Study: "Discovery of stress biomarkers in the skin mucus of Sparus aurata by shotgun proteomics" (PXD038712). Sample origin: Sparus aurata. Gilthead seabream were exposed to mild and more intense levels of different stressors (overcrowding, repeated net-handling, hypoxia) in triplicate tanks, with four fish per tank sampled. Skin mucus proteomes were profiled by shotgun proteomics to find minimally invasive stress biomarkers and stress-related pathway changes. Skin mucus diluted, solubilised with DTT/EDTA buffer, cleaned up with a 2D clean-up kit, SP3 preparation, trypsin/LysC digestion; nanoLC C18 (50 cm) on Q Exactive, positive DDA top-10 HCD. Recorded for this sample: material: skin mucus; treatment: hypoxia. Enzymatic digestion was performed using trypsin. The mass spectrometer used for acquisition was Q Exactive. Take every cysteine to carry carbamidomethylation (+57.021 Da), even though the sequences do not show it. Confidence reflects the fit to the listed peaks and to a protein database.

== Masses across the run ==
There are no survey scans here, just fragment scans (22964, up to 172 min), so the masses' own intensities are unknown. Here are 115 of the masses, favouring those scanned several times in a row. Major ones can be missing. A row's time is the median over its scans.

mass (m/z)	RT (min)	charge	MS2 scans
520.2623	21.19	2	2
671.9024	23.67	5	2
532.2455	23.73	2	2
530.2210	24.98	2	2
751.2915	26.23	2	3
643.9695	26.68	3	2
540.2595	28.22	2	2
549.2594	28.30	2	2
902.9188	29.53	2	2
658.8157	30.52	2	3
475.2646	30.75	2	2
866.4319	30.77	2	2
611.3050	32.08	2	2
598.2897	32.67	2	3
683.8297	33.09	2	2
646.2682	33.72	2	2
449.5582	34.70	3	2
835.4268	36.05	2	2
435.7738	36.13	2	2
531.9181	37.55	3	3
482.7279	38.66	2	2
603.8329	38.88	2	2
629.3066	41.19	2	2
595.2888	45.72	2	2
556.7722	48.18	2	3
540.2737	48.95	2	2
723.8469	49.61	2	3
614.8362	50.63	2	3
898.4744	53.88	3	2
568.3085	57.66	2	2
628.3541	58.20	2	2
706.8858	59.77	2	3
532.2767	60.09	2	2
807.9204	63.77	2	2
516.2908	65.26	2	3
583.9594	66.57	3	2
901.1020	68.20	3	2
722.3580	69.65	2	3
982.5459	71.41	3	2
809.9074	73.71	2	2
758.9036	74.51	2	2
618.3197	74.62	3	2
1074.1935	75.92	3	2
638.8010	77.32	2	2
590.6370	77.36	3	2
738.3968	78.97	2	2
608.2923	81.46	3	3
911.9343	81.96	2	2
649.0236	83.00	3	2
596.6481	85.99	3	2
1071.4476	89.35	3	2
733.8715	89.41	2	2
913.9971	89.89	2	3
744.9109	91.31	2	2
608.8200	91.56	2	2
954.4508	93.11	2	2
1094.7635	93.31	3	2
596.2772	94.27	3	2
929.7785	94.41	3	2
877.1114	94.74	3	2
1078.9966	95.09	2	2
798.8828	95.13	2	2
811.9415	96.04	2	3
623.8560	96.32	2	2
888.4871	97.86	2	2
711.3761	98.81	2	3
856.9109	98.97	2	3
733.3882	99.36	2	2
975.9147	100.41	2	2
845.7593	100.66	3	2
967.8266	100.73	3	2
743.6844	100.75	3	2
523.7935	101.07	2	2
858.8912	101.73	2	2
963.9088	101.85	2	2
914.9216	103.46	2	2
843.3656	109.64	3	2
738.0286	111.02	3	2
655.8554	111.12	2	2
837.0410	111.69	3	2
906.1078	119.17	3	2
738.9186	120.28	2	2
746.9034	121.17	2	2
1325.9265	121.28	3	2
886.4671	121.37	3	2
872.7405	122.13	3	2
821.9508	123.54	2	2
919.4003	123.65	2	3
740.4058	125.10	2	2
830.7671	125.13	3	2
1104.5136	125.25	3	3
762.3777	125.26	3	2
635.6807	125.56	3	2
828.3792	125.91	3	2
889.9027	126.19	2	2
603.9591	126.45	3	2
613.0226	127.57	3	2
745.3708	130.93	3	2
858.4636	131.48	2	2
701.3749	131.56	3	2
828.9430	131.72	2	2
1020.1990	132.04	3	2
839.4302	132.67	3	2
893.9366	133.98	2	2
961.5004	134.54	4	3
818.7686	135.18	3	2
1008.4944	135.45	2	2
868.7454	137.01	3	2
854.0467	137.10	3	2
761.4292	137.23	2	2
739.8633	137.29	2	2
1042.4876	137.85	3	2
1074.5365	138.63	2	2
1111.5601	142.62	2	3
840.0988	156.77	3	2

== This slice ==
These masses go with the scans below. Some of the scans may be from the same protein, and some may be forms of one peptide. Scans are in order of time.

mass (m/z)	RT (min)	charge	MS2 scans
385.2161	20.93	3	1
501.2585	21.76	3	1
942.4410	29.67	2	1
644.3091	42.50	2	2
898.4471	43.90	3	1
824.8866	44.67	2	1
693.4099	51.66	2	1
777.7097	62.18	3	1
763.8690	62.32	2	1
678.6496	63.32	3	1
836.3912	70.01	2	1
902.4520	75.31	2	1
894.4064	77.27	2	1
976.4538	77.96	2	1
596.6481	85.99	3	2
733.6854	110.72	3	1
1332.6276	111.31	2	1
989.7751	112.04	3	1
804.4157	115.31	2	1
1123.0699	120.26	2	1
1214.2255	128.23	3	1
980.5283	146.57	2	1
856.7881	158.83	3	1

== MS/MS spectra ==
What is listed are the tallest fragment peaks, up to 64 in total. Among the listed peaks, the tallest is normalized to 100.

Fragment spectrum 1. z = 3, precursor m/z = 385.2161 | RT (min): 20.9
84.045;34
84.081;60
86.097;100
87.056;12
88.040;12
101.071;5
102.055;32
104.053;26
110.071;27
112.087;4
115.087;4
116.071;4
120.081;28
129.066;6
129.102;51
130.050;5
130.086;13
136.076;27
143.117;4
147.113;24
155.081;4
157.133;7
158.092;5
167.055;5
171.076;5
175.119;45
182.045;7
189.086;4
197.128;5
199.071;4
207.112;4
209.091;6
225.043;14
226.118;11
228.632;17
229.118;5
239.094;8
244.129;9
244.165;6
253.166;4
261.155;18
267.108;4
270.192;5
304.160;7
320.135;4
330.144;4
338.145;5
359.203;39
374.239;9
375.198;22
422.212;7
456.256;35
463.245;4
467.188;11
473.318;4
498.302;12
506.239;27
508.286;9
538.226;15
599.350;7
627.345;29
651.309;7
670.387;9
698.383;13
Assignment: LRVEEAPPSR
Reliability: confident, 99%
Ion assignments: 175.119 -> y1, 359.203 -> y3, 456.256 -> y4, 228.632 -> y4(2+), 270.192 -> b2, 498.302 -> b4, 627.345 -> b5, 698.383 -> b6, 158.092 -> y1-17, 253.166 -> b2-17, 599.350 -> a5, 670.387 -> a6, 84.045 -> imm. E-18, 86.097 -> imm. L/I, 102.055 -> imm. E, 112.087 -> imm. R-17

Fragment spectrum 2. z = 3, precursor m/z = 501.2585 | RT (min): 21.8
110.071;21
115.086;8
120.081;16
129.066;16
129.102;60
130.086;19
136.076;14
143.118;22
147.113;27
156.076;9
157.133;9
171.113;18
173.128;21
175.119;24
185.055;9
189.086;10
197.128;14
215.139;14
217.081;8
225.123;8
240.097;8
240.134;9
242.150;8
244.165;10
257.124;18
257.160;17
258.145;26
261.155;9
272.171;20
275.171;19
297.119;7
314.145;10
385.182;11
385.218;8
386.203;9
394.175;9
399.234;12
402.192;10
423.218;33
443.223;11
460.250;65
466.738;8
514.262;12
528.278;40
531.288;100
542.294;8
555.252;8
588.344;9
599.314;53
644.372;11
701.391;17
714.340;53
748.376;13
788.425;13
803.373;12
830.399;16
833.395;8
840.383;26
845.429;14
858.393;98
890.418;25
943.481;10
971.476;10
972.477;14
Assignment: LSLSNGAAGGGAGVEGGK
Reliability: tentative, 60%
Lower-ranked matches: VATKDTDGNAERPK - doubtful, 15%
Ion assignments for the first candidate: 147.113 -> y1, 261.155 -> y3, 129.102 -> y1-18, 130.086 -> y1-17, 528.278 -> y6-18, 599.314 -> y7-18, 714.340 -> y9-17, 173.128 -> a2

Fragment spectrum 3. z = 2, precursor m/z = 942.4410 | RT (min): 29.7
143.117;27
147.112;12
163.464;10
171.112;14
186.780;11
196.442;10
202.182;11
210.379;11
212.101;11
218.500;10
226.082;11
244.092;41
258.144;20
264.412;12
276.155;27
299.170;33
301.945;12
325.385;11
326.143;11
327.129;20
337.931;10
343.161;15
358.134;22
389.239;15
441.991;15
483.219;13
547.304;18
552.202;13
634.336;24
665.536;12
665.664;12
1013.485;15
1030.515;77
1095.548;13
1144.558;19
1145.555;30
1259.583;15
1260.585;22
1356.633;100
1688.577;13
Assignment: AVQDNPDNPNNASSAIEK
Reliability: confident, 99%
Ion assignments: 147.112 -> y1, 276.155 -> y2, 389.239 -> y3, 547.304 -> y5, 634.336 -> y6, 1030.515 -> y10, 1144.558 -> y11, 1259.583 -> y12, 1356.633 -> y13, 171.112 -> b2, 299.170 -> b3, 258.144 -> y2-18, 1013.485 -> y10-17, 143.117 -> a2, 212.101 -> int. NP, 244.092 -> int. QD, 326.143 -> int. NPN, 327.129 -> int. DNP, 343.161 -> int. VQD, 358.134 -> int. QDN, 1260.585 -> y12 M+1

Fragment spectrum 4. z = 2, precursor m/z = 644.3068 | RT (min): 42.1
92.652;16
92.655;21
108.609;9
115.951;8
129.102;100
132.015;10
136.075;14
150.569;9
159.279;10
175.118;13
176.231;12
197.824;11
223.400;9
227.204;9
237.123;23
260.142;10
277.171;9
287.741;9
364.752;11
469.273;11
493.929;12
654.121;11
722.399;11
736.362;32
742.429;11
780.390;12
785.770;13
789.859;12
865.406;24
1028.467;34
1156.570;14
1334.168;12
Assignment: MKYETELSMR
Reliability: confident, 99%
Ion assignments: 175.118 -> y1, 736.362 -> y6, 865.406 -> y7, 1028.467 -> y8, 1156.570 -> y9, 260.142 -> b2, 136.075 -> imm. Y

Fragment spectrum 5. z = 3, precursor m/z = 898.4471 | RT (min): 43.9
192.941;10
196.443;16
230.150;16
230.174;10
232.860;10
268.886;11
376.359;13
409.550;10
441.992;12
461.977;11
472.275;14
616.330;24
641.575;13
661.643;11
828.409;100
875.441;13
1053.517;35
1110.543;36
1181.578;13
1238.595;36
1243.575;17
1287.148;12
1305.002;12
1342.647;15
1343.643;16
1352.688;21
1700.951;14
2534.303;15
Assignment: TKPTESPQTDSAVIGAGPQPDSGPVEK
Reliability: fairly confident, 90%
Ion assignments: 472.275 -> y4, 616.330 -> y6, 828.409 -> y8, 1053.517 -> y10, 1110.543 -> y11, 1181.578 -> y12, 1238.595 -> y13, 230.150 -> b2, 1243.575 -> b12, 1342.647 -> b13, 1343.643 -> b13 M+1

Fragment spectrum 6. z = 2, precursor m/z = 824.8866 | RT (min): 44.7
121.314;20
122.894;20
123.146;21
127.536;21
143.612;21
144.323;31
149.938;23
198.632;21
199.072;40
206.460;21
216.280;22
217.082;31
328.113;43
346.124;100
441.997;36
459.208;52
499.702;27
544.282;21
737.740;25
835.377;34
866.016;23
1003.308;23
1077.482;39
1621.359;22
Assignment: DTELINQSESNDVGK
Reliability: fairly confident, 90%
Ion assignments: 835.377 -> y8, 1077.482 -> y10, 217.082 -> b2, 346.124 -> b3, 459.208 -> b4, 199.072 -> b2-18, 328.113 -> b3-18

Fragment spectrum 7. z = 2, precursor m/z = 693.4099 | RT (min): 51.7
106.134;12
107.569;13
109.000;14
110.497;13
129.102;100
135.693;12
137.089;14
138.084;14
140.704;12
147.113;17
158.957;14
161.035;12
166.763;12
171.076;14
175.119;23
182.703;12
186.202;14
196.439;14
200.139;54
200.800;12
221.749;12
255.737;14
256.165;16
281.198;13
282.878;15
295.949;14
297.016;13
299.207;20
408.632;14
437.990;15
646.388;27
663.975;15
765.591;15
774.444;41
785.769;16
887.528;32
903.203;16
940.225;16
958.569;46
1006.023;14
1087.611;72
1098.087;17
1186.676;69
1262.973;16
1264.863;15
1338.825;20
Assignment: AKVEALQTSIGIR
Reliability: confident, 99%
Ion assignments: 175.119 -> y1, 646.388 -> y6, 774.444 -> y7, 887.528 -> y8, 958.569 -> y9, 1087.611 -> y10, 1186.676 -> y11, 200.139 -> b2, 299.207 -> b3, 281.198 -> b3-18

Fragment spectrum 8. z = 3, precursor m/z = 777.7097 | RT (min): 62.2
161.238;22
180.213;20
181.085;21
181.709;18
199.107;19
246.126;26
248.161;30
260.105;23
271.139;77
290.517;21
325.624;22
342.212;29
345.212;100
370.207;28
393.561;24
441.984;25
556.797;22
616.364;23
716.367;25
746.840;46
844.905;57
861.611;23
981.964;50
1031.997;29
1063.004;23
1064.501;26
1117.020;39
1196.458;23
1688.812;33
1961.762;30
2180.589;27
Assignment: VGNVCLPVHYQGYENQQPTK
Reliability: fairly confident, 90%
Ion assignments: 248.161 -> y2, 345.212 -> y3, 1064.501 -> y9, 746.840 -> y12(2+), 1688.812 -> y14, 844.905 -> y14(2+), 271.139 -> b3, 370.207 -> b4, 342.212 -> a4, 199.107 -> int. PT, 260.105 -> int. VC

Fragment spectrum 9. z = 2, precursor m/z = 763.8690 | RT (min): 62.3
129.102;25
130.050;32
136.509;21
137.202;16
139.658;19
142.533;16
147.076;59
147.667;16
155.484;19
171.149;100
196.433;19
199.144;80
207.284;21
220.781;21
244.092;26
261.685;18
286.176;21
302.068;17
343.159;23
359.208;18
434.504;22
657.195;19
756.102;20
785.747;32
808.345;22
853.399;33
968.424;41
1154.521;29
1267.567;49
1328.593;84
Assignment: VVSSSVDTQVQDIQ with a sodium ion in place of a proton (+21.982 Da) (unlocalised)
Reliability: fairly confident, 90%
Ion assignments: 147.076 -> y1, 853.399 -> y7, 968.424 -> y8, 1154.521 -> y10, 1328.593 -> y12, 199.144 -> b2, 286.176 -> b3, 1267.567 -> b12, 130.050 -> y1-17, 171.149 -> a2

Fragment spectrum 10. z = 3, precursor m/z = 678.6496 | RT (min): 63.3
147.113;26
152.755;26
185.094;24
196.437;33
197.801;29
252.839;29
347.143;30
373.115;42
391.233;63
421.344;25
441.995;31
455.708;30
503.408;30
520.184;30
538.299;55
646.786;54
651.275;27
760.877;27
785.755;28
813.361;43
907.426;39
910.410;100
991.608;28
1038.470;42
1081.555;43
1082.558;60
Assignment: IVHTTDGNSAGAPCDFPFK
Reliability: fairly confident, 90%
Ion assignments: 147.113 -> y1, 391.233 -> y3, 538.299 -> y4, 813.361 -> y6, 910.410 -> y7, 455.708 -> y7(2+), 1038.470 -> y9, 646.786 -> y12-18(2+), 907.426 -> b9-18, 373.115 -> int. PCD, 520.184 -> int. PCDF

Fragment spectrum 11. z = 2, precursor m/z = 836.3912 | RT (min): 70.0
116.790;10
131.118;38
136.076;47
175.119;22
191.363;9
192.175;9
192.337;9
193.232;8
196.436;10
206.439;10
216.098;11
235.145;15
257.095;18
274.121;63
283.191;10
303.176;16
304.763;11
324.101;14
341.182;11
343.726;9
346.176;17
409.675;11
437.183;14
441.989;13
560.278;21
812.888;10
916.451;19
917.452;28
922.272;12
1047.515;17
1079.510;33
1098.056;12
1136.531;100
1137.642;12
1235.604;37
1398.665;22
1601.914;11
Assignment: LCYVGYNIEQEQR
Reliability: confident, 99%
Ion assignments: 175.119 -> y1, 303.176 -> y2, 560.278 -> y4, 916.451 -> y7, 1079.510 -> y8, 1136.531 -> y9, 1235.604 -> y10, 1398.665 -> y11, 274.121 -> b2, 437.183 -> b3, 324.101 -> int. CY, 136.076 -> imm. Y

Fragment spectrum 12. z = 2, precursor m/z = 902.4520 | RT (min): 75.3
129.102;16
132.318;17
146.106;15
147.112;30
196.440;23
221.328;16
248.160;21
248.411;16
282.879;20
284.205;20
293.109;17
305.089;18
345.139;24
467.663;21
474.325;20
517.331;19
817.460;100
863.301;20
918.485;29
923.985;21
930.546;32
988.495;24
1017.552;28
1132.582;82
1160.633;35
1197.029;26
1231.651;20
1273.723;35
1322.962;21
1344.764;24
Assignment: LSEENVDVSAGNDILTK
Reliability: fairly confident, 90%
Ion assignments: 147.112 -> y1, 248.160 -> y2, 474.325 -> y4, 918.485 -> y9, 1017.552 -> y10, 1132.582 -> y11, 1231.651 -> y12, 129.102 -> y1-18

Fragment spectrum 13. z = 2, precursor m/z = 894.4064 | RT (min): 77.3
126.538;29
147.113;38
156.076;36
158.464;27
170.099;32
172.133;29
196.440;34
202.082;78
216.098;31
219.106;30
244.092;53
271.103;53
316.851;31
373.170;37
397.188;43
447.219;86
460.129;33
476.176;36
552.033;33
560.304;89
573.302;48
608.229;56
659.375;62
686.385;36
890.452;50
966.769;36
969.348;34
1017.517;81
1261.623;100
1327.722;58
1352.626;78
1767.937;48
Assignment: GSGSFGDYSEAAVIGNEK
Reliability: fairly confident, 90%
Ion assignments: 147.113 -> y1, 447.219 -> y4, 560.304 -> y5, 659.375 -> y6, 1017.517 -> y10, 1352.626 -> y13, 202.082 -> b3, 608.229 -> b7, 373.170 -> y3-17, 271.103 -> b4-18, 969.348 -> b10-18, 216.098 -> int. NE-28, 244.092 -> int. NE

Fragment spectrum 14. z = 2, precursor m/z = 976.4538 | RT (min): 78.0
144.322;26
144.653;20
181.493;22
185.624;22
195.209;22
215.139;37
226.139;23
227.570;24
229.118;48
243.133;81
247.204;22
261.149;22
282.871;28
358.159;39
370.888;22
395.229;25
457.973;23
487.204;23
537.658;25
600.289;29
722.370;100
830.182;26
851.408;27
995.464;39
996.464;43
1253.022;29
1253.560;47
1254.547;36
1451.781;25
Assignment: LEVEEVEEGSEPTEFTK
Reliability: fairly confident, 90%
Ion assignments: 395.229 -> y3, 722.370 -> y6, 851.408 -> y7, 995.464 -> y9, 1253.560 -> y11, 243.133 -> b2, 600.289 -> b5, 996.464 -> b9-18, 215.139 -> a2, 229.118 -> int. EV, 358.159 -> int. EVE, 487.204 -> int. EVEE

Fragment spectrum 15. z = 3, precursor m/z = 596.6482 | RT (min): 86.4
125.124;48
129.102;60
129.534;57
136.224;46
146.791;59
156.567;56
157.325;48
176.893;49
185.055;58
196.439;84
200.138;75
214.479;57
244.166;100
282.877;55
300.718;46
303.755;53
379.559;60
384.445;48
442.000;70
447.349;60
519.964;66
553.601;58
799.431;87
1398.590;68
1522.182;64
Assignment: KAFEDQKVSGTAPQGPK
Reliability: tentative, 60%
Ion assignments: 244.166 -> y2, 200.138 -> b2, 129.102 -> y1-18

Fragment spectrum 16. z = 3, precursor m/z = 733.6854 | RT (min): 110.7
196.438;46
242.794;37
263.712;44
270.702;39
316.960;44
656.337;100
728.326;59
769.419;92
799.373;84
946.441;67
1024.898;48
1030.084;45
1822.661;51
Assignment: RDELAAISGPNEFAEFYNR
Reliability: fairly confident, 90%
Ion assignments: 799.373 -> y6, 946.441 -> y7, 656.337 -> b6, 769.419 -> b7

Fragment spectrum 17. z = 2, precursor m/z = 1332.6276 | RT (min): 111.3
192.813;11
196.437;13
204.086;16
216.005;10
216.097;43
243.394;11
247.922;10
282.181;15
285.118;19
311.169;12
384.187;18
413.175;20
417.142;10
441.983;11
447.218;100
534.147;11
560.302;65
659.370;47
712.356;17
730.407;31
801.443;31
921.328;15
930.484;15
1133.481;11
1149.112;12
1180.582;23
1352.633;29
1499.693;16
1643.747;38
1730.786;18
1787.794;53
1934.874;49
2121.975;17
Against scan 13, this peptide measures about 876.44 Da heavier. Shared peaks include that scan's y4, y5, y6 and y13.
Assignment: ISQSQSVFGSGSFGDYSEAAVIGNEK
Reliability: fairly confident, 90%
Ion assignments: 447.218 -> y4, 560.302 -> y5, 659.370 -> y6, 730.407 -> y7, 801.443 -> y8, 930.484 -> y9, 1180.582 -> y11, 1352.633 -> y13, 1499.693 -> y14, 1643.747 -> y16, 1730.786 -> y17, 1787.794 -> y18, 311.169 -> b3-18, 712.356 -> b7-18, 216.097 -> int. SQ

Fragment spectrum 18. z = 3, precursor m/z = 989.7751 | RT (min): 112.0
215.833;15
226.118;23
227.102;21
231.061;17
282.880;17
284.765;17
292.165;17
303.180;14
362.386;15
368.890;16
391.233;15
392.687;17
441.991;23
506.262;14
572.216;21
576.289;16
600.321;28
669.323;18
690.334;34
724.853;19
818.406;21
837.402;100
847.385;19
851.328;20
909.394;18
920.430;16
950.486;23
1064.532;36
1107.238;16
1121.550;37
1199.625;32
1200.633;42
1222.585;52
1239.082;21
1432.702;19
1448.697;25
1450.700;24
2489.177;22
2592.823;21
Assignment: YKVDYPQMYSEDPETGNIFNCIQR
Reliability: fairly confident, 90%
Ion assignments: 303.180 -> y2, 576.289 -> y4, 690.334 -> y5, 837.402 -> y6, 950.486 -> y7, 1064.532 -> y8, 1121.550 -> y9, 1222.585 -> y10, 1448.697 -> y12, 724.853 -> y12(2+), 292.165 -> b2, 391.233 -> b3, 506.262 -> b4, 669.323 -> b5, 226.118 -> int. PQ, 227.102 -> int. PE

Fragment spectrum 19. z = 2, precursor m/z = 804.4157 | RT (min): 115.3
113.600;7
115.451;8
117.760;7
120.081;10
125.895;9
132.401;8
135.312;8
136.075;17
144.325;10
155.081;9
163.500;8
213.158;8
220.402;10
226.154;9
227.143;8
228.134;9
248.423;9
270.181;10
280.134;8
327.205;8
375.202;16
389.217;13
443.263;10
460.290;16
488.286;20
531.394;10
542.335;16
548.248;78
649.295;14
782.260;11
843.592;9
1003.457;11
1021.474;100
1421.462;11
Assignment: GVLFAVPGAFTPGCSK
Reliability: fairly confident, 90%
Ion assignments: 548.248 -> y5, 649.295 -> y6, 1021.474 -> y10, 270.181 -> b3, 488.286 -> b5, 1003.457 -> y10-18, 460.290 -> a5, 155.081 -> int. PG, 213.158 -> int. VL, 120.081 -> imm. F

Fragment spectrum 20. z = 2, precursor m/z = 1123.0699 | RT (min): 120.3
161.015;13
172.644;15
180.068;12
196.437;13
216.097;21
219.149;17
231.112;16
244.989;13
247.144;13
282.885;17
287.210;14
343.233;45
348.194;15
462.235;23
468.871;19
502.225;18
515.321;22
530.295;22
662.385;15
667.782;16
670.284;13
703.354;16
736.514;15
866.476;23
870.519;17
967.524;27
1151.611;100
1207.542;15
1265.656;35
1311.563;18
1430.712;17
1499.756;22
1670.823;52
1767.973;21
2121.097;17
Assignment: VFTNIGNAYNPSTGFFTAPVK
Reliability: confident, 99%
Ion assignments: 343.233 -> y3, 515.321 -> y5, 662.385 -> y6, 866.476 -> y8, 967.524 -> y9, 1151.611 -> y11, 1265.656 -> y12, 1499.756 -> y14, 1670.823 -> y16, 247.144 -> b2, 348.194 -> b3, 462.235 -> b4, 219.149 -> a2, 216.097 -> int. TN

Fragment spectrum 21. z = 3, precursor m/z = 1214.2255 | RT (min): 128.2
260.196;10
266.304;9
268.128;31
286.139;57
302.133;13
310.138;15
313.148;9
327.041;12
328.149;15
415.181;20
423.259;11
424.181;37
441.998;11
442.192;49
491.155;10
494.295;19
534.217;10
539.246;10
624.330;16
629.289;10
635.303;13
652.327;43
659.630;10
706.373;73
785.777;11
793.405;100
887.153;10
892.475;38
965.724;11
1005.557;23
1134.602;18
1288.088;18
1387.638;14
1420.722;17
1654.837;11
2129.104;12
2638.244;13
Assignment: (+42.01)-ATAEPETNPIPSQPDEDGAEETGQEIVSPDAYIK
Reliability: fairly confident, 90%
Ion assignments: 260.196 -> y2, 423.259 -> y3, 494.295 -> y4, 706.373 -> y6, 793.405 -> y7, 892.475 -> y8, 1005.557 -> y9, 1134.602 -> y10, 1420.722 -> y13, 1288.088 -> y24(2+), 286.139 -> b3, 415.181 -> b4, 268.128 -> b3-18, 302.133 -> int. TAE, 310.138 -> int. PET-18, 313.148 -> int. TNP, 328.149 -> int. PET, 442.192 -> int. PETN, 539.246 -> int. PETNP, 652.327 -> int. PETNPI

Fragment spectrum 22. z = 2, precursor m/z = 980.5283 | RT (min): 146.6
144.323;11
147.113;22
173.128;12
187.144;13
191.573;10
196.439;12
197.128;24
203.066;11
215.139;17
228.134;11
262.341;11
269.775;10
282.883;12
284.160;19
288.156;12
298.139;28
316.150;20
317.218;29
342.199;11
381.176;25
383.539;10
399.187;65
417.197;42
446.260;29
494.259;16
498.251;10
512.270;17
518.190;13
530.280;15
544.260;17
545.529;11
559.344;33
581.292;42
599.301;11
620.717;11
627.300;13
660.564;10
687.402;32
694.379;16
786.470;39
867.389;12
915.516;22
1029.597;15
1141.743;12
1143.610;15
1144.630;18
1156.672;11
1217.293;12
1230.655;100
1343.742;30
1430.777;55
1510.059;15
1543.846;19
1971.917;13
Assignment: DSLTLSISDLEVQIEGLK
Reliability: confident, 99%
Ion assignments: 147.113 -> y1, 317.218 -> y3, 446.260 -> y4, 559.344 -> y5, 687.402 -> y6, 786.470 -> y7, 915.516 -> y8, 1230.655 -> y11, 1343.742 -> y12, 1430.777 -> y13, 1543.846 -> y14, 203.066 -> b2, 316.150 -> b3, 417.197 -> b4, 530.280 -> b5, 298.139 -> b3-18, 399.187 -> b4-18, 512.270 -> b5-18, 599.301 -> b6-18, 288.156 -> a3, 187.144 -> int. LT-28, 197.128 -> int. LT-18, 215.139 -> int. LT, 228.134 -> int. VQ

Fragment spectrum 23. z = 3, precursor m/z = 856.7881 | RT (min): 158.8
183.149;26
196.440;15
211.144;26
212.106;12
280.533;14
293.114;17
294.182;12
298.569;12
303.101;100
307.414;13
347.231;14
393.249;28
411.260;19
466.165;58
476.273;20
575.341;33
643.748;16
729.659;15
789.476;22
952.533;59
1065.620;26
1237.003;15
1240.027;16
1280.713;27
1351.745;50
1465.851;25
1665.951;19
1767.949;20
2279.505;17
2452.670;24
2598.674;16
Assignment: (+42.01)-MEYVEPILSIASQIYTLVETVK
Reliability: fairly confident, 90%
Ion assignments: 347.231 -> y3, 476.273 -> y4, 575.341 -> y5, 789.476 -> y7, 952.533 -> y8, 1065.620 -> y9, 1280.713 -> y11, 1351.745 -> y12, 303.101 -> b2, 466.165 -> b3, 183.149 -> int. PI-28, 211.144 -> int. PI, 293.114 -> int. EY, 411.260 -> int. PILS

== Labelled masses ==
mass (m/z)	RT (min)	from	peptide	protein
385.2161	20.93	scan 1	LRVEEAPPSR	PTBP2
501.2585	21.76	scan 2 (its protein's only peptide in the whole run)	LSLSNGAAGGGAGVEGGK (uncertain)	USP43, if the peptide is right (rests on one peptide)
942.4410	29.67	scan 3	AVQDNPDNPNNASSAIEK	niban1a
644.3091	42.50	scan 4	MKYETELSMR	Keratin 99 (A0A671TU92) (or a close relative)
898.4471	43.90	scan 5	TKPTESPQTDSAVIGAGPQPDSGPVEK	Beta/gamma crystallin 'Greek key' domain-containing protein (A0A671WJC7)
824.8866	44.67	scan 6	DTELINQSESNDVGK	Beta/gamma crystallin 'Greek key' domain-containing protein (A0A671WJC7)
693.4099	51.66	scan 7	AKVEALQTSIGIR	Keratin 99 (A0A671TU92) (or a close relative)
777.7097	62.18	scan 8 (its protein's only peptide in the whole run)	VGNVCLPVHYQGYENQQPTK	Ribonuclease A-domain domain-containing protein (A0A671XL53) (rests on one peptide)
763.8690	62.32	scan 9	VVSSSVDTQVQDIQ and a sodium ion in place of a proton (+21.982 Da), position not fixed by the fragments	Keratin 99 (A0A671TU92) (or a close relative)
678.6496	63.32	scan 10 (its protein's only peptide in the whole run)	IVHTTDGNSAGAPCDFPFK	LY75 (rests on one peptide)
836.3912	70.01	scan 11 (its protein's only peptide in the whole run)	LCYVGYNIEQEQR	Zgc:101810 (A0A671VKG1) (rests on one peptide)
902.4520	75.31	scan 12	LSEENVDVSAGNDILTK	RELCH
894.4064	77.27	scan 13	GSGSFGDYSEAAVIGNEK	Keratin 99 (A0A671TU92) (or a close relative)
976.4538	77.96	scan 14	LEVEEVEEGSEPTEFTK	svild
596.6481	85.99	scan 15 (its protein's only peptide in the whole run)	KAFEDQKVSGTAPQGPK (uncertain)	ABCC8, if the peptide is right (rests on one peptide)
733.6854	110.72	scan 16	RDELAAISGPNEFAEFYNR	SF3A3
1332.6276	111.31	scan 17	ISQSQSVFGSGSFGDYSEAAVIGNEK	Keratin 99 (A0A671TU92) (or a close relative)
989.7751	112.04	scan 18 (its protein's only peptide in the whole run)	YKVDYPQMYSEDPETGNIFNCIQR	MGST3 (rests on one peptide)
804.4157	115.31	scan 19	GVLFAVPGAFTPGCSK	PRDX5
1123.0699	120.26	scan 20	VFTNIGNAYNPSTGFFTAPVK	C1q domain-containing protein (A0A671X089)
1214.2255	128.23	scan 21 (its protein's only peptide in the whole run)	(+42.01)-ATAEPETNPIPSQPDEDGAEETGQEIVSPDAYIK	EIF4E (rests on one peptide)
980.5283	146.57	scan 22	DSLTLSISDLEVQIEGLK	Keratin 99 (A0A671TU92) (or a close relative)
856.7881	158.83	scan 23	(+42.01)-MEYVEPILSIASQIYTLVETVK	MLKL

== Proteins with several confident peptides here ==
- Scans 4, 7, 9, 13, 17 and 22: 6 peptides of Keratin 99 (LOC115581206, A0A671TU92). These scans cover residues 143-168, 254-263, 278-295, 360-372 and 511-524 of its 524 residues.
- Scans 5 and 6: 2 peptides of Beta/gamma crystallin 'Greek key' domain-containing protein (A0A671WJC7). These scans cover residues 313-327 and 471-497 of its 1578 residues.